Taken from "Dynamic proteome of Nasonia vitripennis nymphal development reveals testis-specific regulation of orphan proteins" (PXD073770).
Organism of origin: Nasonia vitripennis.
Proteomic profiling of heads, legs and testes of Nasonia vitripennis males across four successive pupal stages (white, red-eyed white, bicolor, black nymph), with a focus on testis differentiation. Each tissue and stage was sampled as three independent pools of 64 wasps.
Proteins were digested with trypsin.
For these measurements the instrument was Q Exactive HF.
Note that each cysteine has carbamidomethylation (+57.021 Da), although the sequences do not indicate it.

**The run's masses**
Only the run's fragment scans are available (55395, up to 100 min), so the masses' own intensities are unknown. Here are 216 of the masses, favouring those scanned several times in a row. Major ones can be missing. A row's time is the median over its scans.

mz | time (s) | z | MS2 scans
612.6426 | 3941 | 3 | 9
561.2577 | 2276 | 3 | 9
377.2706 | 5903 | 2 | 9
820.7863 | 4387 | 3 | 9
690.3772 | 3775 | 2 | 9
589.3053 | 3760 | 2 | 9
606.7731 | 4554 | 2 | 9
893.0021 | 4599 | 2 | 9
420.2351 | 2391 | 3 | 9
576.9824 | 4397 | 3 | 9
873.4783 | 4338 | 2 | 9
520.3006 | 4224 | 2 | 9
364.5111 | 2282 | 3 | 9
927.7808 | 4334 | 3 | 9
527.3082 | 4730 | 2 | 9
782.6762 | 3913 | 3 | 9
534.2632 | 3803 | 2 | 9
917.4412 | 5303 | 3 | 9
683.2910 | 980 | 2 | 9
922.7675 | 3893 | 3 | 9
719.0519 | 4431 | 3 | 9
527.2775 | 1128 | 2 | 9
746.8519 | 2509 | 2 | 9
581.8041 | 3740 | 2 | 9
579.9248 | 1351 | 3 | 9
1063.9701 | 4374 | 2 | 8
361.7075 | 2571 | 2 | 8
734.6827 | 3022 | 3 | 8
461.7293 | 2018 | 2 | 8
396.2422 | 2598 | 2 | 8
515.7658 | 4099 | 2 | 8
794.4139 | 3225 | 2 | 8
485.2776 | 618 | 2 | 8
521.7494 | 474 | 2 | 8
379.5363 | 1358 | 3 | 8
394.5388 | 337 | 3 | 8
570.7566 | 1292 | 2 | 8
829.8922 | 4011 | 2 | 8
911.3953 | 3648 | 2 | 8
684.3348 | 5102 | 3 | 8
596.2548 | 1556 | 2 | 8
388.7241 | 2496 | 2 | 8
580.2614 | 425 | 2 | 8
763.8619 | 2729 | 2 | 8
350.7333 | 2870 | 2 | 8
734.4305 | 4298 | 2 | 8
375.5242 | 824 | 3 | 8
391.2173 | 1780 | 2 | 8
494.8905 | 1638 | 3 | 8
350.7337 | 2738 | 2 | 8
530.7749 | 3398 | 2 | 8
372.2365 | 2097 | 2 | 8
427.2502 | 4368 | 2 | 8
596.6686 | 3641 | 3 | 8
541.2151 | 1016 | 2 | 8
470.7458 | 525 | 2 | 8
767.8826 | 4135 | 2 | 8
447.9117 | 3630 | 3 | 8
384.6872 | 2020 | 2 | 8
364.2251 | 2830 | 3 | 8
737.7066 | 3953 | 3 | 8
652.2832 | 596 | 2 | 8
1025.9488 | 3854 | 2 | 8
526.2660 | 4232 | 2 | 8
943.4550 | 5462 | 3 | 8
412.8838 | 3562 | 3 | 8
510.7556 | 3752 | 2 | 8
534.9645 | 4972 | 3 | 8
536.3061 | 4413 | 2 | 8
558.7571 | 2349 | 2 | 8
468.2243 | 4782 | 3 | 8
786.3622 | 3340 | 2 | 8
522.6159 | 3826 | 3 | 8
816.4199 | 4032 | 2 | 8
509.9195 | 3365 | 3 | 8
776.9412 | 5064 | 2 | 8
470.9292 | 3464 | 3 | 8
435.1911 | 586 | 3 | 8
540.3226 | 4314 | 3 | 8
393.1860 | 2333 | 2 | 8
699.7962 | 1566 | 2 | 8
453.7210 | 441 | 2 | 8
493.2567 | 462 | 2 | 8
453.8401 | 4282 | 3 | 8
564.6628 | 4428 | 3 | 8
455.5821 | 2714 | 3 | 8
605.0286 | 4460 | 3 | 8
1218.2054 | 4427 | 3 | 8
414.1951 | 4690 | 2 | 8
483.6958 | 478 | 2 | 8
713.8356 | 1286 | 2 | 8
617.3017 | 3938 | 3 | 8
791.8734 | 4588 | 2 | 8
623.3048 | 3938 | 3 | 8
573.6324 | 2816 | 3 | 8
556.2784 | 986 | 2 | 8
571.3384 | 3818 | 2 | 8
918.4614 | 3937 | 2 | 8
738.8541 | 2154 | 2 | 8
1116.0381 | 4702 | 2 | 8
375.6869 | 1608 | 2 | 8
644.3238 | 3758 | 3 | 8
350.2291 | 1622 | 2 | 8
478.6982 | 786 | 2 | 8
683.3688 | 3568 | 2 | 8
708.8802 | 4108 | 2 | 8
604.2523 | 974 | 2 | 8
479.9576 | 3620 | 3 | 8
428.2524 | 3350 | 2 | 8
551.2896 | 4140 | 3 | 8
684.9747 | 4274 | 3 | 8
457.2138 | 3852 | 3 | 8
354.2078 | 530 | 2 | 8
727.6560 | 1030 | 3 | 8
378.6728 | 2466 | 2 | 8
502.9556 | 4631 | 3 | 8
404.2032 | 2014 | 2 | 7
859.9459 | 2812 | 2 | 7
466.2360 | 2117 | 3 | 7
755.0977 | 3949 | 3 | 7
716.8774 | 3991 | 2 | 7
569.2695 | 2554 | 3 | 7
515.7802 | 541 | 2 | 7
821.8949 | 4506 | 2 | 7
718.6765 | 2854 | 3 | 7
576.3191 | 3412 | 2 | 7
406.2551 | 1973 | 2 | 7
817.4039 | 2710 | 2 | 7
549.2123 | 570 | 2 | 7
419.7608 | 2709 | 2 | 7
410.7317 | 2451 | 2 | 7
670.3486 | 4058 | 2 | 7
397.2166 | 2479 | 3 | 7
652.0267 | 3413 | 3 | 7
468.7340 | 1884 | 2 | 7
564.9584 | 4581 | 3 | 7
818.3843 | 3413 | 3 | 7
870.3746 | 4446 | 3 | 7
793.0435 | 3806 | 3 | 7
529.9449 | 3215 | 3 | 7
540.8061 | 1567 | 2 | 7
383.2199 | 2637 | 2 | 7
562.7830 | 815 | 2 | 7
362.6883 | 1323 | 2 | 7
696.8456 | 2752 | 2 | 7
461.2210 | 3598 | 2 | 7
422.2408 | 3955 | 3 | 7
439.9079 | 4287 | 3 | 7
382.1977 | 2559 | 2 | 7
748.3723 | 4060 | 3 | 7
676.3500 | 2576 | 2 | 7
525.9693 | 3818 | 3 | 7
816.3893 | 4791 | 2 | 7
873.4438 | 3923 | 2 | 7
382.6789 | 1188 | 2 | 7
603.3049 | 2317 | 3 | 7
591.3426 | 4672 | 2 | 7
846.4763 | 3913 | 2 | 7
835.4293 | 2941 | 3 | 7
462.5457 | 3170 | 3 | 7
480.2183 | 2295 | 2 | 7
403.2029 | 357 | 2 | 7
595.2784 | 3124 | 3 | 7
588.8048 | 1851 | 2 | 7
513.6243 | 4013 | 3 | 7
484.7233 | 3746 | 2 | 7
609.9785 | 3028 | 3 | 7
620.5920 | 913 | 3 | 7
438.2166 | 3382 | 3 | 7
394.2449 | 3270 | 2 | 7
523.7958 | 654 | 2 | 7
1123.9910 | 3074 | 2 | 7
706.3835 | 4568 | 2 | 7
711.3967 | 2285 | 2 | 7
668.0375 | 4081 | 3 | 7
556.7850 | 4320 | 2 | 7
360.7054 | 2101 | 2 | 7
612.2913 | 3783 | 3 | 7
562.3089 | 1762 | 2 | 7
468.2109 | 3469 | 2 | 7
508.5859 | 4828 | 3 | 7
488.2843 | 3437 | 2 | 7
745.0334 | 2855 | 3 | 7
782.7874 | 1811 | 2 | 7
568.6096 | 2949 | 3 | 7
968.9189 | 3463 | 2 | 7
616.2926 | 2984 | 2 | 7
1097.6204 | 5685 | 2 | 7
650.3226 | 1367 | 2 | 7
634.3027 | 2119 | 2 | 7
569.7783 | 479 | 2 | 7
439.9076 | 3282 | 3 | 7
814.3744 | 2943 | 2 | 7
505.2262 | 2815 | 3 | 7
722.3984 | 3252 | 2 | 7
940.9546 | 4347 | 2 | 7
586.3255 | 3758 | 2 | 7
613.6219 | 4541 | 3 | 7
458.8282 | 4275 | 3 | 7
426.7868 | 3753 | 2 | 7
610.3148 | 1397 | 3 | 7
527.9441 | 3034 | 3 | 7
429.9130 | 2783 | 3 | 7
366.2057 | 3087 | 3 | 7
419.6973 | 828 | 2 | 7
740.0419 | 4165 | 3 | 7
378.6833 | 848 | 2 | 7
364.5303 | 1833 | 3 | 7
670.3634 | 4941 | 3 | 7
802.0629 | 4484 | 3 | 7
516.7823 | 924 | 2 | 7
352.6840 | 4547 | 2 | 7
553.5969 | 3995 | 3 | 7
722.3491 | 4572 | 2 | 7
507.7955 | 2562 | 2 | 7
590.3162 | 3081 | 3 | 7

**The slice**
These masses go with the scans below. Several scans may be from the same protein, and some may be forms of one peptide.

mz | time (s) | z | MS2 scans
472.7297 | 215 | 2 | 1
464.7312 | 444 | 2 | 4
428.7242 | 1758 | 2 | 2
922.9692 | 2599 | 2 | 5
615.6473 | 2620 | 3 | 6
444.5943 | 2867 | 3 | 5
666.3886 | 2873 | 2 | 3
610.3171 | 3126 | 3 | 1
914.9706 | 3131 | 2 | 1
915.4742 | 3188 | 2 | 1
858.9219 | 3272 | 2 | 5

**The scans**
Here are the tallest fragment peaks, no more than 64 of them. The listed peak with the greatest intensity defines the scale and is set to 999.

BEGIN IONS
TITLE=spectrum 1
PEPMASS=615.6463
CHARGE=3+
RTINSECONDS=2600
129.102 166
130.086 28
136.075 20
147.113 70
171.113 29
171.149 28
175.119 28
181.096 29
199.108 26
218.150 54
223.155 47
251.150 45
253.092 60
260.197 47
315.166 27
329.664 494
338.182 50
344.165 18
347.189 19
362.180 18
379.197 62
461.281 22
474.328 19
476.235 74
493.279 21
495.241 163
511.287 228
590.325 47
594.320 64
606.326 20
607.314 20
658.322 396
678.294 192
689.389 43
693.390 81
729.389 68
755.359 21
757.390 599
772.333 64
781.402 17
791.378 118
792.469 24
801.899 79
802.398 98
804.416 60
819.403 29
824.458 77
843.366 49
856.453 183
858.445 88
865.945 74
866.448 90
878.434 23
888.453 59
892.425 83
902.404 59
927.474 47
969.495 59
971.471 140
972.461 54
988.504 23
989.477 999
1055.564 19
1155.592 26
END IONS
Possible sequences: {"KGEPVM(+15.99)VVPTISDEEAK": "99%"}
Marked peaks:
989.477  y9
757.390  b7
329.664  b6++
658.322  b6
511.287  b5
678.294  y6
856.453  b8
129.102  y1-H2O
495.241  y9++
971.471  y9-H2O
791.378  y7
892.425  y8
693.390  b7-CH4SO
476.235  y4
147.113  y1
594.320  b6-CH4SO
379.197  b7++
218.150  y2
171.113  PT-CO internal
181.096  PT-H2O internal
130.086  y1-NH3
315.166  b3
199.108  PT internal
493.279  b5-H2O
347.189  y3
344.165  PVM(+15.99) internal

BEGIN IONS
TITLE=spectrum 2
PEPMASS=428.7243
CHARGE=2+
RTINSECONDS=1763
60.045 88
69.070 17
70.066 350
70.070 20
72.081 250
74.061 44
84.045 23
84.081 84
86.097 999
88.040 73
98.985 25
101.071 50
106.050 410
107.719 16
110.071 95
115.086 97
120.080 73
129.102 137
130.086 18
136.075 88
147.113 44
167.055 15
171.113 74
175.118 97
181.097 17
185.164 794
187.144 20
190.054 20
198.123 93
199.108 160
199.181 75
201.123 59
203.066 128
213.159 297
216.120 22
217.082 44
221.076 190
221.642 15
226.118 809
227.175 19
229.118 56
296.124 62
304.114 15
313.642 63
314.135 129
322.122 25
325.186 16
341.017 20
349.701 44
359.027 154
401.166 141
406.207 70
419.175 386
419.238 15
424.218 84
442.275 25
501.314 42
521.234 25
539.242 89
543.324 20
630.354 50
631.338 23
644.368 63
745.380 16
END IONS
Possible sequences: {"IVPQPTDS": "98%"}
Marked peaks:
86.097  L/I immonium
226.118  PQ internal
185.164  a2
106.050  y1
419.175  y4
70.066  P immonium
213.159  b2
72.081  V immonium
221.076  y2
199.108  PT internal
401.166  y4-H2O
314.135  PTD internal
203.066  y2-H2O
198.123  PQ-CO internal
539.242  PQPTD internal
60.045  S immonium
424.218  PQPT internal
171.113  PT-CO internal
88.040  y1-H2O
296.124  PTD-H2O internal
101.071  Q immonium
74.061  T immonium
217.082  TD internal
322.122  y3
84.045  Q-NH3 immonium
181.097  PT-H2O internal
325.186  VPQ internal
304.114  y3-H2O

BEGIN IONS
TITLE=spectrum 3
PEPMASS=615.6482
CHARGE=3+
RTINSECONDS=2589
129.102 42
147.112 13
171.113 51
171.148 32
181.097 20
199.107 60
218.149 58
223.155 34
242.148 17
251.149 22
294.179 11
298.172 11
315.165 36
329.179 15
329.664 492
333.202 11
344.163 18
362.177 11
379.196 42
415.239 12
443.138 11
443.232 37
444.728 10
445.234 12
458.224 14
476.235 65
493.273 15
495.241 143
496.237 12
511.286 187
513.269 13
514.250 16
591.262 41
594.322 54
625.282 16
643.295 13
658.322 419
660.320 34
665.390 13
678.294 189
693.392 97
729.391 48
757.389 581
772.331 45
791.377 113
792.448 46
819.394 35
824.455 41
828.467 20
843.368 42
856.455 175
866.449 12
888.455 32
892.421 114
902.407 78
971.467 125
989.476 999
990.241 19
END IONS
The same precursor as scan 1 and at about the same time. Recurring here: that scan's y1, y2, y4, y6, y7, y8, y9 and y9++.
Possible sequences: {"KGEPVM(+15.99)VVPTISDEEAK": "99%"}
Marked peaks:
989.476  y9
757.389  b7
329.664  b6++
658.322  b6
678.294  y6
511.286  b5
856.455  b8
495.241  y9++
971.467  y9-H2O
892.421  y8
791.377  y7
693.392  b7-CH4SO
476.235  y4
199.107  PT internal
218.149  y2
594.322  b6-CH4SO
171.113  PT-CO internal
729.391  a7
379.196  b7++
129.102  y1-H2O
591.262  y5
443.232  PVM(+15.99)V internal
315.165  b3
181.097  PT-H2O internal
828.467  a8
344.163  PVM(+15.99) internal
514.250  PTISD internal
493.273  b5-H2O
329.179  y3-H2O
458.224  y4-H2O
643.295  PTISDE internal
147.112  y1

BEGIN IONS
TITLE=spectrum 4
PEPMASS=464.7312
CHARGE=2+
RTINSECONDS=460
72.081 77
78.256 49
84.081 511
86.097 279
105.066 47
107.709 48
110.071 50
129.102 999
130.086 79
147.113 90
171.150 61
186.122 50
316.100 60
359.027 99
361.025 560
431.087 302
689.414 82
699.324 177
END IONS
Possible sequences: {"KTYGSNMK": "90%"}
Marked peaks:
129.102  y1-H2O
84.081  K-NH3 immonium
699.324  y6
147.113  y1
130.086  y1-NH3

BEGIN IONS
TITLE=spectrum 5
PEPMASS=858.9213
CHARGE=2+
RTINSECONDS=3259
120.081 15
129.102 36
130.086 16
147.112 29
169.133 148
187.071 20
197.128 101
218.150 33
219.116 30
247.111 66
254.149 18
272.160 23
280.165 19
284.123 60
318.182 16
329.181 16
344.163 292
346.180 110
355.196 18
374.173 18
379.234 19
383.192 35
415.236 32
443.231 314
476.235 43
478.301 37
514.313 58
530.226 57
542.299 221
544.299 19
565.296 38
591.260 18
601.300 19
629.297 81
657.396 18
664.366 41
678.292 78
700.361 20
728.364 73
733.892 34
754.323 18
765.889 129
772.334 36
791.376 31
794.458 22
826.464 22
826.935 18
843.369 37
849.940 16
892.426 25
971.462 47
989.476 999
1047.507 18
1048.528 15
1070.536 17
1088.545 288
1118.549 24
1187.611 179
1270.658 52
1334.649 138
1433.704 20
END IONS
Compared with scan 1, this peptide measures about 128.09 Da lighter. The peaks in common include scan 1's y1, y2, y4, y6, y7, y8 and y9. Moved by the same mass: that scan's b3 to 187.071 (b2 here), b5 to 383.192 (b4 here), b6 to 530.226 (b5 here), b7 to 629.297 (b6 here), b8 to 728.364 (b7 here).
Possible sequences: {"GEPVM(+15.99)VVPTISDEEAK": "99%"}
Marked peaks:
989.476  y9
443.231  PVM(+15.99)V internal
344.163  PVM(+15.99) internal
1088.545  y10
542.299  PVM(+15.99)VV internal
1187.611  y11
169.133  PV-CO internal
1334.649  y12
765.889  y14++
346.180  VM(+15.99)V internal
197.128  PV internal
629.297  b6
678.292  y6
728.364  b7
247.111  VM(+15.99) internal
284.123  b3
530.226  b5
1270.658  y12-CH4SO
971.462  y9-H2O
476.235  y4
664.366  b7-CH4SO
565.296  b6-CH4SO
129.102  y1-H2O
383.192  b4
733.892  y14-CH4SO++
218.150  y2
791.376  y7
219.116  VM(+15.99)-CO internal
147.112  y1
892.426  y8
187.071  b2
1433.704  y13
601.300  a6
591.260  y5
355.196  a4
1070.536  y10-H2O
329.181  y3-H2O
130.086  y1-NH3

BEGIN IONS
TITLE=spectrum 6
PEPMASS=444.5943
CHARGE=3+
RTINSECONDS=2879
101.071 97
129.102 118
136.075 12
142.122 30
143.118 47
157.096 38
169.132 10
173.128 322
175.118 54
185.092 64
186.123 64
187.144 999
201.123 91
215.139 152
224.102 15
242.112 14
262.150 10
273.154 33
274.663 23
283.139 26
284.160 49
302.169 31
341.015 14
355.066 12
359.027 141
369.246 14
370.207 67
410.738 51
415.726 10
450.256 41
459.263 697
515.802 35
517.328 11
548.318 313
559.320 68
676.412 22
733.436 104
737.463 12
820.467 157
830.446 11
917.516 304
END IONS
Possible sequences: {"TLSLPSGKPYLR": "99%"}
Marked peaks:
187.144  a2
459.263  y8++
173.128  LS-CO internal
548.318  y4
917.516  y8
820.467  y7
215.139  b2
733.436  y6
201.123  LS internal
559.320  y10++
370.207  PSGK internal
185.092  PS internal
186.123  GK internal
175.118  y1
410.738  y7++
284.160  b3-H2O
450.256  y8-H2O++
157.096  PS-CO internal
515.802  y9++
273.154  SGK internal
302.169  b3
274.663  y4++
676.412  y5
224.102  PSG-H2O internal
242.112  PSG internal
136.075  Y immonium

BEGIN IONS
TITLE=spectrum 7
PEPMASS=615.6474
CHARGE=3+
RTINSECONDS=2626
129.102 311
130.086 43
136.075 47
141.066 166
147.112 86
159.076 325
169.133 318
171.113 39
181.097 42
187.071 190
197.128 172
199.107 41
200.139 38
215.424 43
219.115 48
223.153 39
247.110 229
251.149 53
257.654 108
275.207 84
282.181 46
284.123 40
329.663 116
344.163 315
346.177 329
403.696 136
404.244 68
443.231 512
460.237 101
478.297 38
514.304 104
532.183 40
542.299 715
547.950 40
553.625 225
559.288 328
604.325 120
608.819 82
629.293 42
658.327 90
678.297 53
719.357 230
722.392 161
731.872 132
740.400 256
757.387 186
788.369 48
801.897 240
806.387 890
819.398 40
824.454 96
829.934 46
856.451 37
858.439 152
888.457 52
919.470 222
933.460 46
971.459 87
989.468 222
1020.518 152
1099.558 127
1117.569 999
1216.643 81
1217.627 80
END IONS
Relative to scan 5, this peptide measures about 128.09 Da heavier. Shared peaks include scan 5's b2, b3, b6 and y1. Shifted by that mass: that scan's y4 to 604.325 (y5 here), y5 to 719.357 (y6 here), y6 to 806.387 (y7 here), y7 to 919.470 (y8 here), y8 to 1020.518 (y9 here).
Possible sequences: {"GEPVM(+15.99)VVPTISDEEAKK": "99%"}
Marked peaks:
1117.569  y10
806.387  y7
542.299  PVM(+15.99)VV internal
443.231  PVM(+15.99)V internal
346.177  VM(+15.99)V internal
559.288  y10++
159.076  a2
169.133  PV-CO internal
344.163  PVM(+15.99) internal
129.102  y1-H2O
719.357  y6
247.110  VM(+15.99) internal
553.625  y15+++
919.470  y8
187.071  b2
197.128  PV internal
1020.518  y9
403.696  y7++
731.872  y13++
1099.558  y10-H2O
604.325  y5
460.237  y8++
147.112  y1
275.207  y2
608.819  y11++
1216.643  y11
788.369  y7-H2O
219.115  VM(+15.99)-CO internal
829.934  y15++
130.086  y1-NH3
181.097  PT-H2O internal
629.293  b6
199.107  PT internal
284.123  b3
171.113  PT-CO internal
200.139  AK internal

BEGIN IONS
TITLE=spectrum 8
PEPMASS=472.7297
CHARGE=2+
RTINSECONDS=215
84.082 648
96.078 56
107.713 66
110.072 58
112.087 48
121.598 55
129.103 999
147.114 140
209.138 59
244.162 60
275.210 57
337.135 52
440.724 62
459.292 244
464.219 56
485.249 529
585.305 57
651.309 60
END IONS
Possible sequences: {"KTYGSNM(+15.99)K": "90%"}
Marked peaks:
129.103  y1-H2O
84.082  K-NH3 immonium
147.114  y1
651.309  b6
464.219  prec-NH3++

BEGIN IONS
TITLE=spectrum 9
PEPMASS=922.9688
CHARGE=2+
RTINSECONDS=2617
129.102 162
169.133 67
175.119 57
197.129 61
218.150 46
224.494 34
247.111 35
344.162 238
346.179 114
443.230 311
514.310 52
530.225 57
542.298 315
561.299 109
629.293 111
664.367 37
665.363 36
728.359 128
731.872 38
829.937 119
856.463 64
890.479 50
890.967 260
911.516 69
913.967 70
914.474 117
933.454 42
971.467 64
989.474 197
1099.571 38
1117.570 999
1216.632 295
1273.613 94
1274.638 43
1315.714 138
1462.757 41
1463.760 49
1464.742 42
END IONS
Same neutral mass as scan 7, at another charge and at about the same time. Shared peaks include scan 7's b6, y10, y11, y13++ and y15++.
Possible sequences: {"GEPVM(+15.99)VVPTISDEEAKK": "90%"}
Marked peaks:
1117.570  y10
542.298  PVM(+15.99)VV internal
443.230  PVM(+15.99)V internal
1216.632  y11
890.967  prec-CH4SO++
344.162  PVM(+15.99) internal
129.102  y1-H2O
1315.714  y12
728.359  b7
829.937  y15++
914.474  prec-H2O++ M+1
346.179  VM(+15.99)V internal
629.293  b6
913.967  prec-H2O++
169.133  PV-CO internal
197.129  PV internal
530.225  b5
1463.760  y13 M+1
1462.757  y13
1099.571  y10-H2O
731.872  y13++
664.367  b7-CH4SO
247.111  VM(+15.99) internal

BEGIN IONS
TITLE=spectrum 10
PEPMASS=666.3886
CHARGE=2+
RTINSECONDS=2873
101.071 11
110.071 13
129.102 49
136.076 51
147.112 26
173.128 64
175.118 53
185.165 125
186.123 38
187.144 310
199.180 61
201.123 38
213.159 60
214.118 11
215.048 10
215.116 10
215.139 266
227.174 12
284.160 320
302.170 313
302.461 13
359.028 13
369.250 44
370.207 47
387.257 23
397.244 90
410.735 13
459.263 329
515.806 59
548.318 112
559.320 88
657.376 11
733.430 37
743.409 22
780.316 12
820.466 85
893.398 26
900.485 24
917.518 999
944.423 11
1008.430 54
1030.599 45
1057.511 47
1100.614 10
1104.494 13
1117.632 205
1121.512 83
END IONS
The same neutral mass as scan 6, in a different charge state and at about the same time. Recurring here: that scan's y4, y6, y7, y7++, y8, y8++, y9++ and y10++.
Possible sequences: {"TLSLPSGKPYLR": "99%"}
Marked peaks:
917.518  y8
459.263  y8++
284.160  b3-H2O
302.170  b3
187.144  a2
215.139  b2
1117.632  y10
548.318  y4
397.244  b4-H2O
559.320  y10++
820.466  y7
173.128  LS-CO internal
515.806  y9++
175.118  y1
136.076  Y immonium
370.207  PSGK internal
1030.599  y9
186.123  GK internal
201.123  LS internal
733.430  y6
900.485  y8-NH3
410.735  y7++
657.376  prec-H2O++
1100.614  y10-NH3

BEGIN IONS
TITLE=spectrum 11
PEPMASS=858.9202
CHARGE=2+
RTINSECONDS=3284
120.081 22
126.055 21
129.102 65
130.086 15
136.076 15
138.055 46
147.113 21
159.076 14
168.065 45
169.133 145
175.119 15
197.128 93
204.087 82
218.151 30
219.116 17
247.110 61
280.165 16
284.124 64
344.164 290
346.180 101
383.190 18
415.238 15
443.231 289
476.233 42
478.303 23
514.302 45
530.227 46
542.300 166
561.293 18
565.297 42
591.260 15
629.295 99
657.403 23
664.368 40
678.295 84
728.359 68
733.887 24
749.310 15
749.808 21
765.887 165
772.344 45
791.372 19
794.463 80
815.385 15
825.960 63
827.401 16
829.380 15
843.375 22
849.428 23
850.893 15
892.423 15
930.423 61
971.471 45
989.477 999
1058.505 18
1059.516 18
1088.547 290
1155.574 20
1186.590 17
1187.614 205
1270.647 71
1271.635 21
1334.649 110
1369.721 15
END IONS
The same precursor as scan 5 and at about the same time. Recurring here: that scan's y6, y7, y8, y9, y10, y11, y12 and y14++.
Possible sequences: {"GEPVM(+15.99)VVPTISDEEAK": "99%"}
Marked peaks:
989.477  y9
344.164  PVM(+15.99) internal
1088.547  y10
443.231  PVM(+15.99)V internal
1187.614  y11
542.300  PVM(+15.99)VV internal
765.887  y14++
169.133  PV-CO internal
1334.649  y12
346.180  VM(+15.99)V internal
629.295  b6
197.128  PV internal
678.295  y6
1270.647  y12-CH4SO
728.359  b7
129.102  y1-H2O
284.124  b3
247.110  VM(+15.99) internal
530.227  b5
971.471  y9-H2O
476.233  y4
565.297  b6-CH4SO
664.368  b7-CH4SO
218.151  y2
733.887  y14-CH4SO++
147.113  y1
791.372  y7
383.190  b4
219.116  VM(+15.99)-CO internal
591.260  y5
130.086  y1-NH3
892.423  y8
1369.721  y13-CH4SO
159.076  a2

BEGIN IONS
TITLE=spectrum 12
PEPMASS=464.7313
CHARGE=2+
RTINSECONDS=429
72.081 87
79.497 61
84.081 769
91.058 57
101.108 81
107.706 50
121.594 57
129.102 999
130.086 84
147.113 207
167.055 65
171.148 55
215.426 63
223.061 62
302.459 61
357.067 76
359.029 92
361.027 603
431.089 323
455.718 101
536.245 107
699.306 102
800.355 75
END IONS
Possible sequences: {"KTYGSNMK": "99%"}
Marked peaks:
129.102  y1-H2O
84.081  K-NH3 immonium
147.113  y1
536.245  y5
699.306  y6
455.718  prec-H2O++
130.086  y1-NH3
101.108  a1
800.355  y7

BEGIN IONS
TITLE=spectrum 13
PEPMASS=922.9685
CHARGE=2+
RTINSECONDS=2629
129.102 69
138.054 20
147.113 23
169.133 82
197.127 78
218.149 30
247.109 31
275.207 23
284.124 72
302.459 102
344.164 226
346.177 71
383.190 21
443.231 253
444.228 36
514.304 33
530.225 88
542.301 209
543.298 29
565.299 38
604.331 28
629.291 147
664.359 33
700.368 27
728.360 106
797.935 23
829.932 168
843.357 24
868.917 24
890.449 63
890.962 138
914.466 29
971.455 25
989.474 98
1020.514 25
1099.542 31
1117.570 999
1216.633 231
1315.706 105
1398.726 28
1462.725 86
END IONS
The same precursor as scan 9 and at about the same time. Shared peaks include scan 9's b5, b6, b7, y10, y11, y12, y13 and y15++.
Possible sequences: {"GEPVM(+15.99)VVPTISDEEAKK": "99%"}
Marked peaks:
1117.570  y10
443.231  PVM(+15.99)V internal
1216.633  y11
344.164  PVM(+15.99) internal
542.301  PVM(+15.99)VV internal
829.932  y15++
629.291  b6
890.962  prec-CH4SO++
728.360  b7
1315.706  y12
530.225  b5
1462.725  y13
169.133  PV-CO internal
197.127  PV internal
284.124  b3
346.177  VM(+15.99)V internal
129.102  y1-H2O
565.299  b6-CH4SO
664.359  b7-CH4SO
247.109  VM(+15.99) internal
1099.542  y10-H2O
604.331  y5
700.368  a7
1020.514  y9
275.207  y2
147.113  y1
797.935  y15-CH4SO++
383.190  b4

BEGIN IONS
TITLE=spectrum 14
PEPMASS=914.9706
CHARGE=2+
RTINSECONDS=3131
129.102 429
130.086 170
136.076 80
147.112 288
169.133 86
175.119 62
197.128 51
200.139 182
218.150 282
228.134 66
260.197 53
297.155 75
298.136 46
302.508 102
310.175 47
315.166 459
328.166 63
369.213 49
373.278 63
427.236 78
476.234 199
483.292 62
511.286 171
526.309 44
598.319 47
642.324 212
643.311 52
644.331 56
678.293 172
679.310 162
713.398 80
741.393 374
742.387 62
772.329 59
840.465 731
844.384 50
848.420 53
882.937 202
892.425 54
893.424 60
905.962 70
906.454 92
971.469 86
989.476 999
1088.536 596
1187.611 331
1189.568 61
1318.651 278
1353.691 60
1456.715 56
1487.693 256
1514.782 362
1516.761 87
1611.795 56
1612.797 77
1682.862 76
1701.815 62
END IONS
Compared with scan 1, this peptide measures about 15.99 Da lighter. The peaks in common include that scan's b3, b5, y1, y2, y4, y6, y8 and y9. Shifted by that mass: that scan's b6 to 642.324, b7 to 741.393, b8 to 840.465.
Possible sequences: {"KGEPVMVVPTISDEEAK": "99%"}
Marked peaks:
989.476  y9
840.465  b8
1088.536  y10
315.166  b3
129.102  y1-H2O
741.393  b7
1514.782  y14
1187.611  y11
147.112  y1
218.150  y2
1318.651  y12
642.324  b6
476.234  y4
200.139  y2-H2O
678.293  y6
511.286  b5
130.086  y1-NH3
906.454  prec-NH3++
169.133  PV-CO internal
971.469  y9-H2O
713.398  a7
427.236  PVMV internal
1612.797  b15 M+1
297.155  b3-H2O
905.962  prec-H2O++
328.166  PVM internal
483.292  a5
893.424  y8 M+1
1611.795  b15
892.425  y8
197.128  PV internal
298.136  b3-NH3

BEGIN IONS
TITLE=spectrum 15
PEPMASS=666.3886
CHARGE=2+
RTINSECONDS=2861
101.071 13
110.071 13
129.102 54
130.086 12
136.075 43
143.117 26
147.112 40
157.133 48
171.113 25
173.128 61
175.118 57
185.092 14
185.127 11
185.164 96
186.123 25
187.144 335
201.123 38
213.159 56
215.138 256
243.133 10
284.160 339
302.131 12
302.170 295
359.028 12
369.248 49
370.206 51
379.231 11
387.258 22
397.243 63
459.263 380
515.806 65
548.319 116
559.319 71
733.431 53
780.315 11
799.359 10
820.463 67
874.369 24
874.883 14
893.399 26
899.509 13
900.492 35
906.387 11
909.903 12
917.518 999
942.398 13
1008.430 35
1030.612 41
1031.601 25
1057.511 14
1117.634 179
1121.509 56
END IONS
The same precursor as scan 10 and at about the same time. The peaks in common include that scan's y6, y7, y8, y8++, y9, y9++, y10 and y10++.
Possible sequences: {"TLSLPSGKPYLR": "99%"}
Marked peaks:
917.518  y8
459.263  y8++
284.160  b3-H2O
187.144  a2
302.170  b3
215.138  b2
1117.634  y10
548.319  y4
559.319  y10++
820.463  y7
515.806  y9++
397.243  b4-H2O
173.128  LS-CO internal
175.118  y1
733.431  y6
370.206  PSGK internal
136.075  Y immonium
1030.612  y9
201.123  LS internal
900.492  y8-NH3
186.123  GK internal
185.092  PS internal
899.509  y8-H2O

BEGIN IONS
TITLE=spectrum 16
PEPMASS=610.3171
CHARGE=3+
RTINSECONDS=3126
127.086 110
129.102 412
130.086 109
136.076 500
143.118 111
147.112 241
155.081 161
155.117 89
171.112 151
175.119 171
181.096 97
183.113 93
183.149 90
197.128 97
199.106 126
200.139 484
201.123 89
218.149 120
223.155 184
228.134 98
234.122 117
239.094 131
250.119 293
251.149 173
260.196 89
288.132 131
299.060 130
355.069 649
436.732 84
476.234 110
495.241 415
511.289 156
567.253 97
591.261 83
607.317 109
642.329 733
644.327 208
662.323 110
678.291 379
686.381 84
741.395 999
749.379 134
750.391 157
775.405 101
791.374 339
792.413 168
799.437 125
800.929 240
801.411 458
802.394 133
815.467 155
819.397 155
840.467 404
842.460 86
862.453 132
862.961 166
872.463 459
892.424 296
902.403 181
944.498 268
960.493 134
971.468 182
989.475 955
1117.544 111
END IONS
Same neutral mass as scan 14, in a different charge state and at about the same time. The peaks in common include scan 14's b7, b8, y1, y2, y4, y6, y8 and y9.
Possible sequences: {"KGEPVMVVPTISDEEAK": "99%"}
Marked peaks:
741.395  b7
989.475  y9
642.329  b6
200.139  y2-H2O
495.241  y9++
129.102  y1-H2O
840.467  b8
678.291  y6
791.374  y7
892.424  y8
147.112  y1
971.468  y9-H2O
511.289  b5
171.112  PT-CO internal
749.379  y14-NH3++
199.106  PT internal
218.149  y2
476.234  y4
130.086  y1-NH3
181.096  PT-H2O internal
197.128  PV internal
201.123  y2-NH3
591.261  y5

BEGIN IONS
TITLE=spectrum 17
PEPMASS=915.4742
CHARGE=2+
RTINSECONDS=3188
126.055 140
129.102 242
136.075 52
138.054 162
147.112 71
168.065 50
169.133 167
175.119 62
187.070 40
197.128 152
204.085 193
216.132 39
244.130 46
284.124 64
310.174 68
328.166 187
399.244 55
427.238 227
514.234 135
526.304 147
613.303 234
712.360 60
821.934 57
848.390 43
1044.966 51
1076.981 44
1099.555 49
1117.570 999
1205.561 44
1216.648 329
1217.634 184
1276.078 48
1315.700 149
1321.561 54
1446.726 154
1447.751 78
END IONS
Possible sequences: {"GEPVMVVPTISDEEAKK as its M+1 isotope": "90%"}
Marked peaks:
1117.570  y10
1216.648  y11
129.102  y1-H2O
613.303  b6
427.238  PVMV internal
328.166  PVM internal
169.133  PV-CO internal
1446.726  y13
197.128  PV internal
1315.700  y12
526.304  PVMVV internal
514.234  b5
147.112  y1
284.124  b3
712.360  b7
821.934  y15++
1099.555  y10-H2O
187.070  b2

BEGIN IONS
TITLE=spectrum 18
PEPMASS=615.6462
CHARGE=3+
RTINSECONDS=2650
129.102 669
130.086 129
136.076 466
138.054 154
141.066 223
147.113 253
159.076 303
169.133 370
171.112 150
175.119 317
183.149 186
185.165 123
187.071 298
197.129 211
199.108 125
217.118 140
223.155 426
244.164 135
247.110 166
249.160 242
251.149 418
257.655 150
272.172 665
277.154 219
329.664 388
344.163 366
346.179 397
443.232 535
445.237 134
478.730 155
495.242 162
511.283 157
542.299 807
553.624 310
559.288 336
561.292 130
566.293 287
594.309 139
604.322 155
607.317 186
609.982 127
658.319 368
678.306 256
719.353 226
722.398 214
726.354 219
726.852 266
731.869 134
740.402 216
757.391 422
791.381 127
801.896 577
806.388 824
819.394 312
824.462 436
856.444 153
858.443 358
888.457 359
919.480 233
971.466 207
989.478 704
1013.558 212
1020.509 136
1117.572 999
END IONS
Same precursor as scan 7 and at about the same time. Recurring here: that scan's y6, y7, y8, y9, y10, y10++, y13++ and y15+++.
Possible sequences: {"GEPVM(+15.99)VVPTISDEEAKK": "90%", "KGEPVM(+15.99)VVPTISDEEAK": "5%"}
Marked peaks under the best match:
1117.572  y10
806.388  y7
542.299  PVM(+15.99)VV internal
129.102  y1-H2O
443.232  PVM(+15.99)V internal
346.179  VM(+15.99)V internal
344.163  PVM(+15.99) internal
559.288  y10++
553.624  y15+++
159.076  a2
187.071  b2
147.113  y1
919.480  y8
719.353  y6
604.322  y5
594.309  prec-CH4SO+++
1020.509  y9
731.869  y13++
130.086  y1-NH3

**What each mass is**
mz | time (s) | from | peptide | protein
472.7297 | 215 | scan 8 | KTYGSNM(+15.99)K | 1-Cys peroxiredoxin (A0A7M7H1T5)
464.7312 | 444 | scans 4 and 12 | KTYGSNMK | 1-Cys peroxiredoxin (A0A7M7H1T5)
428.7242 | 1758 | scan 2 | IVPQPTDS | 1-Cys peroxiredoxin (A0A7M7H1T5)
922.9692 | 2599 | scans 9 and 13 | GEPVM(+15.99)VVPTISDEEAKK | 1-Cys peroxiredoxin (A0A7M7H1T5)
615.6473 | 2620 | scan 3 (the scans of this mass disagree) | KGEPVM(+15.99)VVPTISDEEAK | 1-Cys peroxiredoxin (A0A7M7H1T5)
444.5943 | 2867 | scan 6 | TLSLPSGKPYLR | 1-Cys peroxiredoxin (A0A7M7H1T5)
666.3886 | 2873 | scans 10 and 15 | TLSLPSGKPYLR | 1-Cys peroxiredoxin (A0A7M7H1T5)
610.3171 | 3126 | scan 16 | KGEPVMVVPTISDEEAK | 1-Cys peroxiredoxin (A0A7M7H1T5)
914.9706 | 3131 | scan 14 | KGEPVMVVPTISDEEAK | 1-Cys peroxiredoxin (A0A7M7H1T5)
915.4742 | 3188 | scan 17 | GEPVMVVPTISDEEAKK as its M+1 isotope | 1-Cys peroxiredoxin (A0A7M7H1T5)
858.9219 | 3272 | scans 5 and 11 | GEPVM(+15.99)VVPTISDEEAK | 1-Cys peroxiredoxin (A0A7M7H1T5)

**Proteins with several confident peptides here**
- Scans 1, 2, 3, 4, 5, 6, 7, 8, 9, 10, 11, 12, 13, 14, 15, 16, 17 and 18: 6 peptides of 1-Cys peroxiredoxin (100117827, A0A7M7H1T5). These scans cover residues 179-223 of its 223 residues.